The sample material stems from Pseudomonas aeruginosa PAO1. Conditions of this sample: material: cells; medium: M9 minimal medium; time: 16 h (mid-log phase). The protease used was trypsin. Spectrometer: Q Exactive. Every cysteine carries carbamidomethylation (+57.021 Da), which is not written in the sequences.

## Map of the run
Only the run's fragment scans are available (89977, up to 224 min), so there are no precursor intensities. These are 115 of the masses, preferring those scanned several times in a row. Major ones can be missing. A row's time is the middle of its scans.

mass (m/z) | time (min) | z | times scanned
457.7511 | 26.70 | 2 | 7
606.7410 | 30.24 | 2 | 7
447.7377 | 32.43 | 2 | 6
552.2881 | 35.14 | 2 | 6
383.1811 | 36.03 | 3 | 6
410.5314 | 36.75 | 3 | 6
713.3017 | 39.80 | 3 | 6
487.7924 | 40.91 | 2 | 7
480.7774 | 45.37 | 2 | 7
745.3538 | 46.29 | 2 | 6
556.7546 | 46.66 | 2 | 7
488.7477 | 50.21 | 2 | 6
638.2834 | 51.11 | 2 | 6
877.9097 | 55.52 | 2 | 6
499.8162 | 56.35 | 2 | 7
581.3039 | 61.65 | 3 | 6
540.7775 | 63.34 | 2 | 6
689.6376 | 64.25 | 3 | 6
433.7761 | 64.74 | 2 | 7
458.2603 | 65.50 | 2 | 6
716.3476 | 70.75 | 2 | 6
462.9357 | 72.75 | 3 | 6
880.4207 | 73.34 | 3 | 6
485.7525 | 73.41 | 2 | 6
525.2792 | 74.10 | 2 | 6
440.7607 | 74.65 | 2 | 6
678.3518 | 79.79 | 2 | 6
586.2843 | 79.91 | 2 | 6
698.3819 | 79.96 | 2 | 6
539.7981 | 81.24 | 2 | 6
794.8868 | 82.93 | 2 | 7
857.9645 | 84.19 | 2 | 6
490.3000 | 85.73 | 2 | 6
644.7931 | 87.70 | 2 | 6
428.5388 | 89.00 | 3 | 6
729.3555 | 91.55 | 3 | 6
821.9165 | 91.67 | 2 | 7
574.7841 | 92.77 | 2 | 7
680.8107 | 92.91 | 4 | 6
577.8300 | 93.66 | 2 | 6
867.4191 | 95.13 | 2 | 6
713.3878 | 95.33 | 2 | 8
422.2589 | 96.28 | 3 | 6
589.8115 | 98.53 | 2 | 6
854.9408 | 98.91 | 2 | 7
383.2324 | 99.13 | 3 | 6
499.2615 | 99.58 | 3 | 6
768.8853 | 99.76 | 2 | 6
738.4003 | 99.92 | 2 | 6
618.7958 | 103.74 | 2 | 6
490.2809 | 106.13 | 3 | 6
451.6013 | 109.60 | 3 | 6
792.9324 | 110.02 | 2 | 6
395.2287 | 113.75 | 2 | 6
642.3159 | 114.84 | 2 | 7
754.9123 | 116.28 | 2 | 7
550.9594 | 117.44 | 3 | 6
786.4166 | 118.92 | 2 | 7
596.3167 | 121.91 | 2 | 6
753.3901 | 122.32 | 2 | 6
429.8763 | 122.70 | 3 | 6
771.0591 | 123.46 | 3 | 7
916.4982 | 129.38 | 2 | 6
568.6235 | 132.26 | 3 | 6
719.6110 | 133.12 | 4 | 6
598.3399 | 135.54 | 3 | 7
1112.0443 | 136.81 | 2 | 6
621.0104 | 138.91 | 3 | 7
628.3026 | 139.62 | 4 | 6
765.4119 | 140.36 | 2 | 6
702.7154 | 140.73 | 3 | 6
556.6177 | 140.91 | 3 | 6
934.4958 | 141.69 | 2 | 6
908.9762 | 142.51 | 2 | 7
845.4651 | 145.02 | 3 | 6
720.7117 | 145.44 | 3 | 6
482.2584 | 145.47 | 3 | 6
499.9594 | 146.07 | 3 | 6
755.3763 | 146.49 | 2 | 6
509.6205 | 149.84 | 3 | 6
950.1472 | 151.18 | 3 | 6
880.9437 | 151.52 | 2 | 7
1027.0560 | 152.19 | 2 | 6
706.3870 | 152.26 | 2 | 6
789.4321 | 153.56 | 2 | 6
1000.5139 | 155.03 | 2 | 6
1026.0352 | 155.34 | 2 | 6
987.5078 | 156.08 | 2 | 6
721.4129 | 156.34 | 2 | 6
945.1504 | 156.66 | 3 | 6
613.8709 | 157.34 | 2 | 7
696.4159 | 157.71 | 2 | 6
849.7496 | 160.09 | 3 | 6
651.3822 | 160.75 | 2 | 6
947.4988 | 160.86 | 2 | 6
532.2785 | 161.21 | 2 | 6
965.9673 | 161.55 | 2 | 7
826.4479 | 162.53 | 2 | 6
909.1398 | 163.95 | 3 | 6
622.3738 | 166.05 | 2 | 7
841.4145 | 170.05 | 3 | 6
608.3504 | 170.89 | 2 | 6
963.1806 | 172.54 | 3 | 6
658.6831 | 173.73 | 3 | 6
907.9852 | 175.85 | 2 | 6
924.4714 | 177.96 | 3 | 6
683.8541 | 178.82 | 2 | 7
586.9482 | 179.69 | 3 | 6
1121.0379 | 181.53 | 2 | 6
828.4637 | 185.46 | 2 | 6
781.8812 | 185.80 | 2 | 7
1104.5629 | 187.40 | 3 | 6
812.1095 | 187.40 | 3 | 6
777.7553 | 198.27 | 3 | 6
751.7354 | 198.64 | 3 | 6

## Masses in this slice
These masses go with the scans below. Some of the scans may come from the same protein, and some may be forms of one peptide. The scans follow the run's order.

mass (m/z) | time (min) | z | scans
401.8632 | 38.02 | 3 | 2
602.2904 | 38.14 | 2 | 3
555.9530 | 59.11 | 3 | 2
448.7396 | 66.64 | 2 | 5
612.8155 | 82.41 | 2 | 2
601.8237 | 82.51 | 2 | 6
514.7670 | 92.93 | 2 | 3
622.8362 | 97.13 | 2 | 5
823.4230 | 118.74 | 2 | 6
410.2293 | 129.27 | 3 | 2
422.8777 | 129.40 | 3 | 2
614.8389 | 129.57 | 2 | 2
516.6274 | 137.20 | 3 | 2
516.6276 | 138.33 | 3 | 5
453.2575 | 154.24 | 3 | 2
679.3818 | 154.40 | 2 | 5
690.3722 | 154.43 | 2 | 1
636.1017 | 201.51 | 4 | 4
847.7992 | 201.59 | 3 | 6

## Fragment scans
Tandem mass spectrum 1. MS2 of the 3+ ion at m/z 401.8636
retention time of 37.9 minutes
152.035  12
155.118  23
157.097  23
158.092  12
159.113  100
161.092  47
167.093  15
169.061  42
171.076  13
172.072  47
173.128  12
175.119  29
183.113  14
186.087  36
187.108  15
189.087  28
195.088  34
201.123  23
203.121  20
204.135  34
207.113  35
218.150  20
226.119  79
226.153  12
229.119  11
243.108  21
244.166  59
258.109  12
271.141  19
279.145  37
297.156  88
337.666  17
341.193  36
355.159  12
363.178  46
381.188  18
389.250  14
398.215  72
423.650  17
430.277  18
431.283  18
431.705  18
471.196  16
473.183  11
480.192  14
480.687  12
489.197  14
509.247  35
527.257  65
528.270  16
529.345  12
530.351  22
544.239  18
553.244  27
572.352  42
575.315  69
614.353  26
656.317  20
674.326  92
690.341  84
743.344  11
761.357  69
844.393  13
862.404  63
Labelled peaks: 204.135 -> y2 +GK | 341.193 -> y3 +H | 398.215 -> y4 +G | 527.257 -> y5 +E | 674.326 -> y6 +F | 337.666 -> y6²⁺ | 761.357 -> y7 +S | 862.404 -> y8 +T | 431.705 -> y8²⁺ | 186.087 -> b2 +AN | 243.108 -> b3 +G | 187.108 -> y2-NH3 | 509.247 -> y5-H2O | 656.317 -> y6-H2O | 743.344 -> y7-H2O | 844.393 -> y8-H2O | 169.061 -> b2-NH3 | 158.092 -> a2 | 271.141 -> int. NGV | 471.196 -> int. FEGH
First choice: ANGVTSFEGHGK (99%)

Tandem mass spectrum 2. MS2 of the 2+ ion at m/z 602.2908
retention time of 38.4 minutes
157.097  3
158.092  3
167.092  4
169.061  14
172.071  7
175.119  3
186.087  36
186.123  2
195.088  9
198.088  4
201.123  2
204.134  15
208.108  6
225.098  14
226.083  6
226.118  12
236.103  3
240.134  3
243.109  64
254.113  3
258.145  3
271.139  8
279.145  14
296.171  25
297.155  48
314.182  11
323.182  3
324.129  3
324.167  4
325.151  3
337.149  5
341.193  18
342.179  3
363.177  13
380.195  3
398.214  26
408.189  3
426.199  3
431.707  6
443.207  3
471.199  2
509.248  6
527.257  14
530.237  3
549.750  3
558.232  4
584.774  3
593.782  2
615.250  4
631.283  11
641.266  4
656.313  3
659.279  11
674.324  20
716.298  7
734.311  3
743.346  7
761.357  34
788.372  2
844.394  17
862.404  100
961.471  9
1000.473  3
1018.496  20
The same neutral mass as scan 1, in a different charge state and at about the same time. Shared peaks include that scan's y2, y3, y4, y5, y6, y7, y8 and y8²⁺.
Labelled peaks: 204.134 -> y2 +GK | 341.193 -> y3 +H | 398.214 -> y4 +G | 527.257 -> y5 +E | 674.324 -> y6 +F | 761.357 -> y7 +S | 862.404 -> y8 +T | 431.707 -> y8²⁺ | 961.471 -> y9 +V | 1018.496 -> y10 +G | 186.087 -> b2 +AN | 243.109 -> b3 +G | 342.179 -> b4 +V | 186.123 -> y2-H2O | 323.182 -> y3-H2O | 509.248 -> y5-H2O | 656.313 -> y6-H2O | 743.346 -> y7-H2O | 844.394 -> y8-H2O | 169.061 -> b2-NH3 | 225.098 -> b3-H2O | 226.083 -> b3-NH3 | 324.167 -> b4-H2O | 325.151 -> b4-NH3 | 426.199 -> b5-NH3 | 158.092 -> a2 | 314.182 -> a4 | 593.782 -> parent-NH3²⁺ | 157.097 -> int. GV | 167.092 -> int. GH-CO | 172.071 -> int. NG | 195.088 -> int. GH | 201.123 -> int. VT | 240.134 -> int. GVT-H2O | 258.145 -> int. GVT | 271.139 -> int. NGV | 324.129 -> int. EGH | 471.199 -> int. FEGH
First choice: ANGVTSFEGHGK (99%)

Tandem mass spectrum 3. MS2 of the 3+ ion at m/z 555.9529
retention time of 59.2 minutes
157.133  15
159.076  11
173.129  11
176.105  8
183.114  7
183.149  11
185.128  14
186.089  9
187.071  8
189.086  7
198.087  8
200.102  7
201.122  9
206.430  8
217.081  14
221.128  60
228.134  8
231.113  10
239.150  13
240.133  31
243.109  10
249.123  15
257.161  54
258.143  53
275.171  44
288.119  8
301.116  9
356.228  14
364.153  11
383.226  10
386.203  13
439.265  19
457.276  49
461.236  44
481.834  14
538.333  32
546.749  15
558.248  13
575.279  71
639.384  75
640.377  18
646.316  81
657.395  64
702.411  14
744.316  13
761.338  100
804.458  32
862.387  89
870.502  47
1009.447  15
Labelled peaks: 275.171 -> y2 +QK | 461.236 -> y4 +GE | 575.279 -> y5 +N | 646.316 -> y6 +A | 761.338 -> y7 +D | 862.387 -> y8 +T | 1009.447 -> y9 +F | 257.161 -> b2 +KQ | 356.228 -> b3 +V | 457.276 -> b4 +T | 657.395 -> b6 +VT | 804.458 -> b7 +F | 258.143 -> y2-NH3 | 386.203 -> y3-H2O | 558.248 -> y5-NH3 | 744.316 -> y7-NH3 | 546.749 -> y10-H2O²⁺ | 239.150 -> b2-H2O | 240.133 -> b2-NH3 | 439.265 -> b4-H2O | 538.333 -> b5-H2O | 639.384 -> b6-H2O | 159.076 -> int. DA-CO | 173.129 -> int. VT-CO | 183.114 -> int. VT-H2O | 186.089 -> int. AN | 187.071 -> int. DA | 189.086 -> int. TD-CO | 201.122 -> int. VT | 217.081 -> int. TD | 221.128 -> int. TF-CO | 228.134 -> int. QV | 231.113 -> int. TF-H2O | 243.109 -> int. ANG | 249.123 -> int. TF | 288.119 -> int. TDA | 301.116 -> int. DAN
First choice: KQVTVTFTDANGEQK (99%)

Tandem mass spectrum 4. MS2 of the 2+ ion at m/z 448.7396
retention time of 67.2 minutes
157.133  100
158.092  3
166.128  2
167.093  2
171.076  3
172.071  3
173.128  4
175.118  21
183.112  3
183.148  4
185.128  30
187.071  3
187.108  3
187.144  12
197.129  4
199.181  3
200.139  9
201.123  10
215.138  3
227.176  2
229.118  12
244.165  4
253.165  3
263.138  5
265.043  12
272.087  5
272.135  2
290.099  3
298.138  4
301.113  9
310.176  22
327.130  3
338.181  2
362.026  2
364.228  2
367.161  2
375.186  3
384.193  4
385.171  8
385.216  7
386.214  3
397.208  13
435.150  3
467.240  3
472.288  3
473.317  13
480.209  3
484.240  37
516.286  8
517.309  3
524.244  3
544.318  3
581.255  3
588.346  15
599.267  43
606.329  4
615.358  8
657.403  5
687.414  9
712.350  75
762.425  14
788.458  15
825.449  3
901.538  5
Labelled peaks: 310.176 -> y2 +YK | 397.208 -> y3 +S | 484.240 -> y4 +S | 599.267 -> y5 +D | 712.350 -> y6 +L | 185.128 -> b2 +AL | 581.255 -> y5-H2O | 157.133 -> a2 | 199.181 -> int. LL-CO | 201.123 -> int. LD-CO | 227.176 -> int. LL | 229.118 -> int. LD | 272.087 -> int. DSS-H2O | 290.099 -> int. DSS
First choice: ALLDSSYK (99%)

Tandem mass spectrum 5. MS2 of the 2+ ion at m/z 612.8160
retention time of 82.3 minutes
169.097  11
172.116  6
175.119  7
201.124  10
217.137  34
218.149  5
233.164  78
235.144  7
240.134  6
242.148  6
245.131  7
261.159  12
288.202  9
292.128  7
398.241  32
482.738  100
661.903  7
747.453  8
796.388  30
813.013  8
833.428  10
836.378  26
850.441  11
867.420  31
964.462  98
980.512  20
Labelled peaks: 218.149 -> y2 +AK | 796.388 -> y7 | 867.420 -> y8 +A | 964.462 -> y9 +P | 482.738 -> y9²⁺ | 261.159 -> b2 +FL | 201.124 -> y2-NH3 | 233.164 -> a2 | 169.097 -> int. PA | 240.134 -> int. PAA | 242.148 -> int. QI
First choice: FLPAADEQIAK, carrying a sodium ion in place of a proton (+21.982 Da) at an undetermined site (40%)

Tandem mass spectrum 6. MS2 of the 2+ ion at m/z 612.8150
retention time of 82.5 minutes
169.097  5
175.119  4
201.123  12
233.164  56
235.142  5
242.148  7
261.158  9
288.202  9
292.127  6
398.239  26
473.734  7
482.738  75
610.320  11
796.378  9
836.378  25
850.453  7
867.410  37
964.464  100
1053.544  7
Labelled peaks: 610.320 -> y5 | 796.378 -> y7 +AD | 867.410 -> y8 +A | 964.464 -> y9 +P | 482.738 -> y9²⁺ | 261.158 -> b2 +FL | 201.123 -> y2-NH3 | 473.734 -> y9-H2O²⁺ | 233.164 -> a2 | 169.097 -> int. PA | 242.148 -> int. QI
First choice: FLPAADEQIAK and a sodium ion in place of a proton (+21.982 Da), position not fixed by the fragments (40%)

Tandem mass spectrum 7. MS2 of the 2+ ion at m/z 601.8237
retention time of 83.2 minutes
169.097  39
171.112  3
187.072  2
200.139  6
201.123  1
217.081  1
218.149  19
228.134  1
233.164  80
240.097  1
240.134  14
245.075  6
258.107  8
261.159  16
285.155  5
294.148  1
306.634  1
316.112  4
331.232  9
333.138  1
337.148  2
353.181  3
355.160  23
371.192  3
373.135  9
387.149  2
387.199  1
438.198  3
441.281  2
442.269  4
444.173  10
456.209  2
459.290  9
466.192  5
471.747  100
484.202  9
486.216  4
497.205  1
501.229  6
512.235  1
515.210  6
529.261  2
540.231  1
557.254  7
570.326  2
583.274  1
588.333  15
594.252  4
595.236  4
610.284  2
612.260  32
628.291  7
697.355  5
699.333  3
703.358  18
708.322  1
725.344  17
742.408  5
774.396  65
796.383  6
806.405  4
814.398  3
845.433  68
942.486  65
Labelled peaks: 218.149 -> y2 +AK | 331.232 -> y3 +I | 459.290 -> y4 +Q | 588.333 -> y5 +E | 703.358 -> y6 +D | 774.396 -> y7 +A | 845.433 -> y8 +A | 942.486 -> y9 +P | 471.747 -> y9²⁺ | 261.159 -> b2 +FL | 200.139 -> y2-H2O | 201.123 -> y2-NH3 | 441.281 -> y4-H2O | 442.269 -> y4-NH3 | 570.326 -> y5-H2O | 233.164 -> a2 | 169.097 -> int. PA | 187.072 -> int. AD | 217.081 -> int. DE-CO | 240.097 -> int. EQ-H2O | 240.134 -> int. PAA | 245.075 -> int. DE | 258.107 -> int. EQ | 316.112 -> int. ADE | 353.181 -> int. EQI-H2O | 355.160 -> int. PAAD | 371.192 -> int. EQI | 373.135 -> int. DEQ | 387.149 -> int. AADE | 444.173 -> int. ADEQ | 484.202 -> int. PAADE | 486.216 -> int. DEQI | 612.260 -> int. PAADEQ
First choice: FLPAADEQIAK (99%)

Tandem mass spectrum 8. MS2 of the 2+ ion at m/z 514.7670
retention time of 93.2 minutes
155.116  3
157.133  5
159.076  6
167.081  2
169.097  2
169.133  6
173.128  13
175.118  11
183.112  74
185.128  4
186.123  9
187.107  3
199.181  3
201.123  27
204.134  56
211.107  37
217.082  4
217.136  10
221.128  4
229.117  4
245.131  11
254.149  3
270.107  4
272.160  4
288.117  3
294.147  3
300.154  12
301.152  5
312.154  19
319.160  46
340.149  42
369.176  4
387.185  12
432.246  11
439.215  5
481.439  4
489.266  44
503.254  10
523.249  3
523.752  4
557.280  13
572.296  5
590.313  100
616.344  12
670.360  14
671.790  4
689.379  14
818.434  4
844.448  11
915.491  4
Labelled peaks: 204.134 -> y2 +GK | 319.160 -> y3 +D | 432.246 -> y4 +L | 489.266 -> y5 +G | 590.313 -> y6 +T | 689.379 -> y7 +V | 211.107 -> b2 +[Gln->pyro-Glu]-QV | 340.149 -> b3 +E | 439.215 -> b4 +V | 186.123 -> y2-H2O | 187.107 -> y2-NH3 | 301.152 -> y3-H2O | 572.296 -> y6-H2O | 183.112 -> a2 | 312.154 -> a3 | 159.076 -> int. TG | 173.128 -> int. VT-CO | 201.123 -> int. VT | 229.117 -> int. VE | 254.149 -> int. TGL-H2O | 272.160 -> int. TGL | 387.185 -> int. EVTG
First choice: [Gln->pyro-Glu]-QVEVTGLDGK (99%)

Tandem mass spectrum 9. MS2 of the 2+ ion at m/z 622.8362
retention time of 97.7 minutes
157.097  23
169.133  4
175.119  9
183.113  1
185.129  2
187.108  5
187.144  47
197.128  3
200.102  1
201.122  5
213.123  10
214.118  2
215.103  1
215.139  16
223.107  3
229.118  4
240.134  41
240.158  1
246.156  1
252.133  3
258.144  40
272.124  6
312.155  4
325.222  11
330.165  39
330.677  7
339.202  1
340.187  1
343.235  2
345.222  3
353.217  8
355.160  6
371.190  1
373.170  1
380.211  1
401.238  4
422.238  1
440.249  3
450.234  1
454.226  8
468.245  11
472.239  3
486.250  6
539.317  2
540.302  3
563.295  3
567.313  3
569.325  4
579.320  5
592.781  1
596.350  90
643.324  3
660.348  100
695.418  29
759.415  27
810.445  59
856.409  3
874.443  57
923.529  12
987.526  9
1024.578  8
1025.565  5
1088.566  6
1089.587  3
Labelled peaks: 175.119 -> y1 +R | 246.156 -> y2 +A | 345.222 -> y3 +V | 563.295 -> y5 +AM[Oxidation] | 660.348 -> y6 +P | 330.677 -> y6²⁺ | 759.415 -> y7 +V | 380.211 -> y7²⁺ | 874.443 -> y8 +D | 987.526 -> y9 +I | 1088.566 -> y10 +T | 157.097 -> b2 +GV | 258.144 -> b3 +T | 486.250 -> b5 +ID | 596.350 -> y6-CH4SO | 643.324 -> y6-NH3 | 695.418 -> y7-CH4SO | 810.445 -> y8-CH4SO | 923.529 -> y9-CH4SO | 1024.578 -> y10-CH4SO | 240.134 -> b3-H2O | 353.217 -> b4-H2O | 468.245 -> b5-H2O | 567.313 -> b6-H2O | 169.133 -> int. VP-CO | 183.113 -> int. VT-H2O | 187.108 -> int. DV-CO | 187.144 -> int. TI-CO | 197.128 -> int. VP | 201.122 -> int. VT | 215.103 -> int. DV | 215.139 -> int. TI | 229.118 -> int. ID | 312.155 -> int. DVP | 330.165 -> int. TID
First choice: GVTIDVPAM[Oxidation]VAR (99%)

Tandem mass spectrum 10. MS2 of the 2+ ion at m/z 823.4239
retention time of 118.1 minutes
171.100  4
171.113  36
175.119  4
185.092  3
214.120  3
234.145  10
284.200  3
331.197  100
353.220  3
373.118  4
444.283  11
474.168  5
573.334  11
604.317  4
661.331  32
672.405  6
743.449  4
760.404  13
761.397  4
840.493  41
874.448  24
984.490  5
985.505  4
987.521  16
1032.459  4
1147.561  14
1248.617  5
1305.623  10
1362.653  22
Labelled peaks: 234.145 -> y2 +SK | 331.197 -> y3 +P | 444.283 -> y4 +I | 604.317 -> y5 +C | 661.331 -> y6 +G | 760.404 -> y7 +V | 874.448 -> y8 +N | 987.521 -> y9 +L | 1147.561 -> y10 +C | 1248.617 -> y11 +T | 1305.623 -> y12 +G | 1362.653 -> y13 +G | 171.113 -> b2 +VA | 284.200 -> b3 +L | 985.505 -> b10 | 185.092 -> int. PS | 214.120 -> int. NV
First choice: VALGGTCLNVGCIPSK (99%)

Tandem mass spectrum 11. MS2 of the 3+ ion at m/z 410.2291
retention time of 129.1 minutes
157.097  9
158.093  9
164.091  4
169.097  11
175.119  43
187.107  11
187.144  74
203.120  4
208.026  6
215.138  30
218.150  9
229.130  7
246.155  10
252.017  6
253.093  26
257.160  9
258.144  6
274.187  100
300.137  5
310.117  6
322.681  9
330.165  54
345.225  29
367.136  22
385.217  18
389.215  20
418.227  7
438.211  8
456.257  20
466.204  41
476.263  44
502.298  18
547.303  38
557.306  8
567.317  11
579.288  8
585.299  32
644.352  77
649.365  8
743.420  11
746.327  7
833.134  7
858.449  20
Relative to scan 9, this peptide measures about 15.99 Da lighter. Recurring here: scan 9's b2, b3, y1, y2 and y3. Moved by the same mass, divided by the ion's charge: scan 9's y5 to 547.303, y6 to 644.352, y6²⁺ to 322.681, y7 to 743.420, y8 to 858.449.
Labelled peaks: 175.119 -> y1 +R | 246.155 -> y2 +A | 345.225 -> y3 +V | 476.263 -> y4 +M | 547.303 -> y5 +A | 644.352 -> y6 +P | 322.681 -> y6²⁺ | 743.420 -> y7 +V | 858.449 -> y8 +D | 157.097 -> b2 +GV | 258.144 -> b3 +T | 158.093 -> y1-NH3 | 229.130 -> y2-NH3 | 567.317 -> b6-H2O | 300.137 -> int. PAM | 330.165 -> int. TID
First choice: GVTIDVPAMVAR (99%)

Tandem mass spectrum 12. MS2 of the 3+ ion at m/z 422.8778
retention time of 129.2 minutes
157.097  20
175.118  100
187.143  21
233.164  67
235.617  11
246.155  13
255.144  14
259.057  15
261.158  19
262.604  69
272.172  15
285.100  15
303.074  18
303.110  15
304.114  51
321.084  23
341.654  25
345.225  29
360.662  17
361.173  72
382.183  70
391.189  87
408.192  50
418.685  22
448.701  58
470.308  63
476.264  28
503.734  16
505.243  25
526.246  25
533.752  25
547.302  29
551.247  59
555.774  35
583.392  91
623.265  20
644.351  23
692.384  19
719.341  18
Against scan 11, the neutral mass is about 37.95 Da heavier. The peaks in common include that scan's b2, y1, y2, y3, y4, y5 and y6.
Labelled peaks: 175.118 -> y1 +R | 246.155 -> y2 +A | 345.225 -> y3 +V | 476.264 -> y4 +M | 547.302 -> y5 +A | 644.351 -> y6 +P | 448.701 -> y8²⁺ +D[Cation:Ca]V | 505.243 -> y9²⁺ +I | 157.097 -> b2 +GV | 623.265 -> b6
First choice: GVTIDVPAMVAR and a calcium ion in place of two protons (+37.947 Da), position not fixed by the fragments (90%)

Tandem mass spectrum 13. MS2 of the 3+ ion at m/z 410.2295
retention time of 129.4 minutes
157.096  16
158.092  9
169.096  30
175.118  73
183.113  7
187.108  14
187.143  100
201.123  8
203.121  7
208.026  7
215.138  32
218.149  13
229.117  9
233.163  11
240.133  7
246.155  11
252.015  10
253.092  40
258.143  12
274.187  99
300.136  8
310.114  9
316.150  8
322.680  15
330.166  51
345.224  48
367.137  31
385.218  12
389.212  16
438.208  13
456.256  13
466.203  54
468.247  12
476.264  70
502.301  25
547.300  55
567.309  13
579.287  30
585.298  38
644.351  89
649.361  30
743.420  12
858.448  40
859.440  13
Same precursor as scan 11 and at about the same time. Recurring here: scan 11's y2, y3, y4, y5, y6, y6²⁺, y7 and y8.
Labelled peaks: 175.118 -> y1 +R | 246.155 -> y2 +A | 345.224 -> y3 +V | 476.264 -> y4 +M | 547.300 -> y5 +A | 644.351 -> y6 +P | 322.680 -> y6²⁺ | 743.420 -> y7 +V | 858.448 -> y8 +D | 157.096 -> b2 +GV | 258.143 -> b3 +T | 158.092 -> y1-NH3 | 240.133 -> b3-H2O | 468.247 -> b5-H2O | 567.309 -> b6-H2O | 300.136 -> int. PAM | 330.166 -> int. TID
First choice: GVTIDVPAMVAR (99%)

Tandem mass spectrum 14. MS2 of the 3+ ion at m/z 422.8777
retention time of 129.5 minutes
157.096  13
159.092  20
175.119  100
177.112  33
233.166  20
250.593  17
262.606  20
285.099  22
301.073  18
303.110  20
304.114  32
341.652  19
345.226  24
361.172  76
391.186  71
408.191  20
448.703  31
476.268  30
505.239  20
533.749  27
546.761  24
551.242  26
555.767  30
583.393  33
The same neutral mass and time as scan 12, whose b2, y3, y4, y8²⁺ and y9²⁺ are here too. So this is probably the same peptide, though this scan can't settle it alone.
Labelled peaks: no ion series assigned
First choice: not identified

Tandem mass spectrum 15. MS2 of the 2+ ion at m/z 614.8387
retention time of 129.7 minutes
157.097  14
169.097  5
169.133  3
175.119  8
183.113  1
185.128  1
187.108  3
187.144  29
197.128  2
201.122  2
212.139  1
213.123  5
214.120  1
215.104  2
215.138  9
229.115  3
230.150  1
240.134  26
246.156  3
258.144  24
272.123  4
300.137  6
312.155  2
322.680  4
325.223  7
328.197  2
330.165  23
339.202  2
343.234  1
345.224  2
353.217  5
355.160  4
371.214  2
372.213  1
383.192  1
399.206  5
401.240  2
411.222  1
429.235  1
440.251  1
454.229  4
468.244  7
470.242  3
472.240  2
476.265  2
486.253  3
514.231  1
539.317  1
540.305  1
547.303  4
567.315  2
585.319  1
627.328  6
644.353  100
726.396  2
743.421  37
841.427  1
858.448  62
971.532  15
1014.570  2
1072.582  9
Same neutral mass as scan 11, in a different charge state. Recurring here: that scan's y2, y3, y4, y5, y6, y6²⁺, y7 and y8.
Labelled peaks: 175.119 -> y1 +R | 246.156 -> y2 +A | 345.224 -> y3 +V | 476.265 -> y4 +M | 547.303 -> y5 +A | 644.353 -> y6 +P | 322.680 -> y6²⁺ | 743.421 -> y7 +V | 372.213 -> y7²⁺ | 858.448 -> y8 +D | 971.532 -> y9 +I | 1072.582 -> y10 +T | 157.097 -> b2 +GV | 258.144 -> b3 +T | 486.253 -> b5 +ID | 585.319 -> b6 +V | 328.197 -> y3-NH3 | 627.328 -> y6-NH3 | 726.396 -> y7-NH3 | 841.427 -> y8-NH3 | 240.134 -> b3-H2O | 353.217 -> b4-H2O | 468.244 -> b5-H2O | 567.315 -> b6-H2O | 230.150 -> a3 | 169.097 -> int. PA | 169.133 -> int. VP-CO | 183.113 -> int. VT-H2O | 187.108 -> int. DV-CO | 187.144 -> int. TI-CO | 197.128 -> int. VP | 201.122 -> int. VT | 215.104 -> int. DV | 215.138 -> int. TI | 300.137 -> int. PAM | 312.155 -> int. DVP | 330.165 -> int. TID | 383.192 -> int. DVPA | 399.206 -> int. VPAM | 429.235 -> int. VTID | 470.242 -> int. PAMVA
First choice: GVTIDVPAMVAR (99%)

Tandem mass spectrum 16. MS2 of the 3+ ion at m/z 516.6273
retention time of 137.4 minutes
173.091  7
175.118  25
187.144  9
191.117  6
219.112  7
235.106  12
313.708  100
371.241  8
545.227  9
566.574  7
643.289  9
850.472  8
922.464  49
Labelled peaks: no ion series assigned
First choice: unidentified

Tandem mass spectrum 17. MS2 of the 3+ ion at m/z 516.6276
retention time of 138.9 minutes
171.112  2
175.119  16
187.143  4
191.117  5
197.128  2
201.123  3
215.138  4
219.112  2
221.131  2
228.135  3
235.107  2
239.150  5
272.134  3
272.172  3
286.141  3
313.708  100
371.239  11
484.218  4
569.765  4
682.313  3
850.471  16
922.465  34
Labelled peaks: no ion series assigned
First choice: no confident match

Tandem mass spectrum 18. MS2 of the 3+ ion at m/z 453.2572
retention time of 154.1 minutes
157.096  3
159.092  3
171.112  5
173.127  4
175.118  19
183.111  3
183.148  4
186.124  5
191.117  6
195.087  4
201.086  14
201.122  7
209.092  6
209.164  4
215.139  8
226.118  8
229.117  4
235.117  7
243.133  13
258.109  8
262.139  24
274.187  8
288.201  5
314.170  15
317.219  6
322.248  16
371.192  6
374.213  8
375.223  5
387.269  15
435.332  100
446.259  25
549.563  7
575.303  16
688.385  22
Labelled peaks: 262.139 -> y2 +DK | 375.223 -> y3 +L | 446.259 -> y4 +A | 575.303 -> y5 +E | 688.385 -> y6 +L | 171.112 -> b2 +LG | 371.192 -> b4 +AE | 258.109 -> int. GAE | 314.170 -> int. LEA
First choice: LGAEVTVLEALDK (99%)

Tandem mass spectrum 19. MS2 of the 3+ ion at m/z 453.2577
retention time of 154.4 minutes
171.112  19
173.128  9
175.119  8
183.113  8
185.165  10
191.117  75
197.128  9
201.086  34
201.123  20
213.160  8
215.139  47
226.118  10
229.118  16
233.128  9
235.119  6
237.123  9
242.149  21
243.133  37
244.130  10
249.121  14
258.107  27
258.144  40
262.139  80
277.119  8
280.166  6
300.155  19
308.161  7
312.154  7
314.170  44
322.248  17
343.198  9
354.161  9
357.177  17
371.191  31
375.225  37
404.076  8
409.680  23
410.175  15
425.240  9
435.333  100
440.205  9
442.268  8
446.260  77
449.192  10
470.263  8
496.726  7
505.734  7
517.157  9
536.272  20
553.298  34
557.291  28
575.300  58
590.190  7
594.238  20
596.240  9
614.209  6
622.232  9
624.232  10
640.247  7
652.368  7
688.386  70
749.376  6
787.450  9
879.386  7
Same precursor as scan 18 and at about the same time. Recurring here: that scan's b2, b4, y2, y3, y4, y5 and y6.
Labelled peaks: 262.139 -> y2 +DK | 375.225 -> y3 +L | 446.260 -> y4 +A | 575.300 -> y5 +E | 688.386 -> y6 +L | 787.450 -> y7 +V | 171.112 -> b2 +LG | 242.149 -> b3 +A | 371.191 -> b4 +E | 470.263 -> b5 +V | 244.130 -> y2-H2O | 557.291 -> y5-H2O | 553.298 -> b6-H2O | 652.368 -> b7-H2O | 343.198 -> a4 | 442.268 -> a5 | 258.107 -> int. GAE | 300.155 -> int. AEV | 314.170 -> int. LEA | 357.177 -> int. GAEV
First choice: LGAEVTVLEALDK (99%)

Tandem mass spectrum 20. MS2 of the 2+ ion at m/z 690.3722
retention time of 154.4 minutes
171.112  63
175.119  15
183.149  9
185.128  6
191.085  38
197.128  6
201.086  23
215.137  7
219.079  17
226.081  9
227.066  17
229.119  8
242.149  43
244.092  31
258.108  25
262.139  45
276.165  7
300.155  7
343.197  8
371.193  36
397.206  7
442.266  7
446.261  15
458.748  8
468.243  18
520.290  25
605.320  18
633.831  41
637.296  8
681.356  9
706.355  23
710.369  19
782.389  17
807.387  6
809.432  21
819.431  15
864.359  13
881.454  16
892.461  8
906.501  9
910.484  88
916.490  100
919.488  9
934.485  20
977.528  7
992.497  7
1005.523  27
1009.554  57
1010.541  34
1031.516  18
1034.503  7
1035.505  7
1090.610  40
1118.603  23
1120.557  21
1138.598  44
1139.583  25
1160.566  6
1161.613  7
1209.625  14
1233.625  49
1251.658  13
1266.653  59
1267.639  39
Relative to scan 19, the neutral mass is about 21.98 Da heavier. Recurring here: scan 19's b2, b3, b4, y2 and y4. Moved by the same mass: that scan's y6 to 710.369, y7 to 809.432.
Labelled peaks: 262.139 -> y2 +DK | 446.261 -> y4 +AL | 710.369 -> y6 +LE[Cation:Na] | 809.432 -> y7 +V | 910.484 -> y8 +T | 1009.554 -> y9 +V | 1138.598 -> y10 +E | 1209.625 -> y11 +A | 605.320 -> y11²⁺ | 1266.653 -> y12 +G | 633.831 -> y12²⁺ | 171.112 -> b2 +LG | 242.149 -> b3 +A | 371.193 -> b4 +E | 934.485 -> b9 | 1005.523 -> b10 +A | 1118.603 -> b11 +L | 1233.625 -> b12 +D | 343.197 -> a4 | 977.528 -> a10 | 1090.610 -> a11 | 185.128 -> int. AL | 201.086 -> int. AE | 229.119 -> int. EV | 258.108 -> int. GAE | 300.155 -> int. AEV
First choice: LGAEVTVLEALDK + a sodium ion in place of a proton (+21.982 Da) (site open) (90%)

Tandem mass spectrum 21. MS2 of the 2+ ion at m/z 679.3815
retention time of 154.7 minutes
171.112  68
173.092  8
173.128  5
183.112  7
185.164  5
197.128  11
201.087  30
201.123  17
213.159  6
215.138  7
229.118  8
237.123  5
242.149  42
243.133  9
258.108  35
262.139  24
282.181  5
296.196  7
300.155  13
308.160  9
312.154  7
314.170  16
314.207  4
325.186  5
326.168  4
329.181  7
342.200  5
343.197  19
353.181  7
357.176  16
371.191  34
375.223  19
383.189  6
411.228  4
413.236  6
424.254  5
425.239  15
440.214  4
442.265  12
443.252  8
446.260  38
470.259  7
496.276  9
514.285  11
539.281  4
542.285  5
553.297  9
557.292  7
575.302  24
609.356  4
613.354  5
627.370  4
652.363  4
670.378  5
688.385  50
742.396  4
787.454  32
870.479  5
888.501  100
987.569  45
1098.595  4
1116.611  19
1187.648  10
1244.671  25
Same neutral mass as scan 18, in a different charge state. The peaks in common include that scan's b2, b4, y2, y3, y4, y5 and y6.
Labelled peaks: 262.139 -> y2 +DK | 375.223 -> y3 +L | 446.260 -> y4 +A | 575.302 -> y5 +E | 688.385 -> y6 +L | 787.454 -> y7 +V | 888.501 -> y8 +T | 987.569 -> y9 +V | 1116.611 -> y10 +E | 1187.648 -> y11 +A | 1244.671 -> y12 +G | 171.112 -> b2 +LG | 242.149 -> b3 +A | 371.191 -> b4 +E | 470.259 -> b5 +V | 670.378 -> b7 +TV | 557.292 -> y5-H2O | 1098.595 -> y10-H2O | 353.181 -> b4-H2O | 553.297 -> b6-H2O | 652.363 -> b7-H2O | 343.197 -> a4 | 442.265 -> a5 | 173.092 -> int. AE-CO | 173.128 -> int. VT-CO | 183.112 -> int. VT-H2O | 185.164 -> int. VL-CO | 201.087 -> int. AE | 201.123 -> int. VT | 213.159 -> int. VL | 215.138 -> int. LE-CO | 229.118 -> int. EV | 243.133 -> int. LE | 258.108 -> int. GAE | 296.196 -> int. TVL-H2O | 300.155 -> int. AEV | 314.170 -> int. LEA | 314.207 -> int. TVL | 342.200 -> int. VLE | 357.176 -> int. GAEV | 413.236 -> int. VLEA | 443.252 -> int. TVLE
First choice: LGAEVTVLEALDK (99%)

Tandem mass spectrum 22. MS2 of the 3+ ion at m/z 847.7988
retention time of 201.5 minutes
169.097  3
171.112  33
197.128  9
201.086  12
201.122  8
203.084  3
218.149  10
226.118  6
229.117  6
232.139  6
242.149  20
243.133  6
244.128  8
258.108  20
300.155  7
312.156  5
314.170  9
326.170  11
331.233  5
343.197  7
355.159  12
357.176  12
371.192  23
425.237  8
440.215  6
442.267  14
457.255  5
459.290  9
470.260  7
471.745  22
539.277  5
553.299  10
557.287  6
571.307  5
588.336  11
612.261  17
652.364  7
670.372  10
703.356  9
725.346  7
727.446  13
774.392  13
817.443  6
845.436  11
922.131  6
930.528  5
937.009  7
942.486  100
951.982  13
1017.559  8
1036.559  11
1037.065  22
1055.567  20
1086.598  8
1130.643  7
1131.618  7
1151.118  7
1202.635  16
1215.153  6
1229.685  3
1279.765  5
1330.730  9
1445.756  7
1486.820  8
Compared with scan 19, this peptide measures about 1183.62 Da heavier. The peaks in common include that scan's b2, b3, b4 and b5. Shifted by that mass: that scan's y2 to 1445.756 (y13 here).
Labelled peaks: 218.149 -> y2 +AK | 331.233 -> y3 +I | 459.290 -> y4 +Q | 588.336 -> y5 +E | 703.356 -> y6 +D | 774.392 -> y7 +A | 845.436 -> y8 +A | 942.486 -> y9 +P | 471.745 -> y9²⁺ | 1055.567 -> y10 +L | 1202.635 -> y11 +F | 1330.730 -> y12 +K | 1445.756 -> y13 +D | 1036.559 -> y19²⁺ | 171.112 -> b2 +LG | 242.149 -> b3 +A | 371.192 -> b4 +E | 470.260 -> b5 +V | 571.307 -> b6 +T | 670.372 -> b7 +V | 1486.820 -> b14 | 201.122 -> y2-NH3 | 442.267 -> y4-NH3 | 553.299 -> b6-H2O | 652.364 -> b7-H2O | 343.197 -> a4 | 169.097 -> int. PA | 201.086 -> int. AE | 229.117 -> int. EV | 243.133 -> int. LE | 244.128 -> int. DK | 258.108 -> int. EQ | 300.155 -> int. AEV | 314.170 -> int. LEA | 355.159 -> int. PAAD | 357.176 -> int. GAEV | 612.261 -> int. PAADEQ | 1037.065 -> y19²⁺+i
First choice: LGAEVTVLEALDKFLPAADEQIAK (99%)

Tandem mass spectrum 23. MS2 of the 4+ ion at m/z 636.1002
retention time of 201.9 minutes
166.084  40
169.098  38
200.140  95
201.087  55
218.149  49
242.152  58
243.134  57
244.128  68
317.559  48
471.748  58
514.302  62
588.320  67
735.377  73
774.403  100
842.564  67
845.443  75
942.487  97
The same neutral mass as scan 22, at another charge and at about the same time. Shared peaks include scan 22's b3, y2, y7, y8, y9 and y9²⁺.
Labelled peaks: 218.149 -> y2 +AK | 774.403 -> y7 | 845.443 -> y8 +A | 942.487 -> y9 +P | 471.748 -> y9²⁺ | 242.152 -> b3 +LGA | 200.140 -> y2-H2O
First choice: LGAEVTVLEALDKFLPAADEQIAK (60%)

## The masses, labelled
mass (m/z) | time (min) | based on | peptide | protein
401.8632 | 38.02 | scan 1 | ANGVTSFEGHGK | lpdG
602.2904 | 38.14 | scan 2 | ANGVTSFEGHGK | lpdG
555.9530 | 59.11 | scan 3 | KQVTVTFTDANGEQK | lpdG
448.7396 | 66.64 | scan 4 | ALLDSSYK | lpdG
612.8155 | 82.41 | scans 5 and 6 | FLPAADEQIAK with a sodium ion in place of a proton (+21.982 Da) (unlocalised) (only a guess) | lpdG, if the peptide is right
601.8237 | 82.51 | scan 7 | FLPAADEQIAK | lpdG
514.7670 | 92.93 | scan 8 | [Gln->pyro-Glu]-QVEVTGLDGK | lpdG
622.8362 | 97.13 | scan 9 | GVTIDVPAM[Oxidation]VAR | lpdG
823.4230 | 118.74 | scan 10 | VALGGTCLNVGCIPSK | lpdG
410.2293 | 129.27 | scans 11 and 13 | GVTIDVPAMVAR | lpdG
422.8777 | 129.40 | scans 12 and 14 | GVTIDVPAMVAR + a calcium ion in place of two protons (+37.947 Da) (site open) | lpdG
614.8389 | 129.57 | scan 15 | GVTIDVPAMVAR | lpdG
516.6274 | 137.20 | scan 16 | not assigned | -
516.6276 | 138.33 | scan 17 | not assigned | -
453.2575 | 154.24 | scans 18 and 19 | LGAEVTVLEALDK | lpdG
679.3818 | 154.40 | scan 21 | LGAEVTVLEALDK | lpdG
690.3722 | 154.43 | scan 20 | LGAEVTVLEALDK with a sodium ion in place of a proton (+21.982 Da); the site is not settled | lpdG
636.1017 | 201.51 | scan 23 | LGAEVTVLEALDKFLPAADEQIAK (uncertain) | lpdG, if the peptide is right
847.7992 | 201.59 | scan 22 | LGAEVTVLEALDKFLPAADEQIAK | lpdG

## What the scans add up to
- Scans 1, 2, 3, 4, 7, 8, 9, 10, 11, 12, 13, 15, 18, 19, 20, 21 and 22: 9 peptides of Dihydrolipoyl dehydrogenase (lpdG, Q9I3D1). These scans cover residues 43-66, 83-94, 112-123, 129-138, 203-226 and 253-267 of its 478 residues. Scans 5, 6 and 23 may belong here too.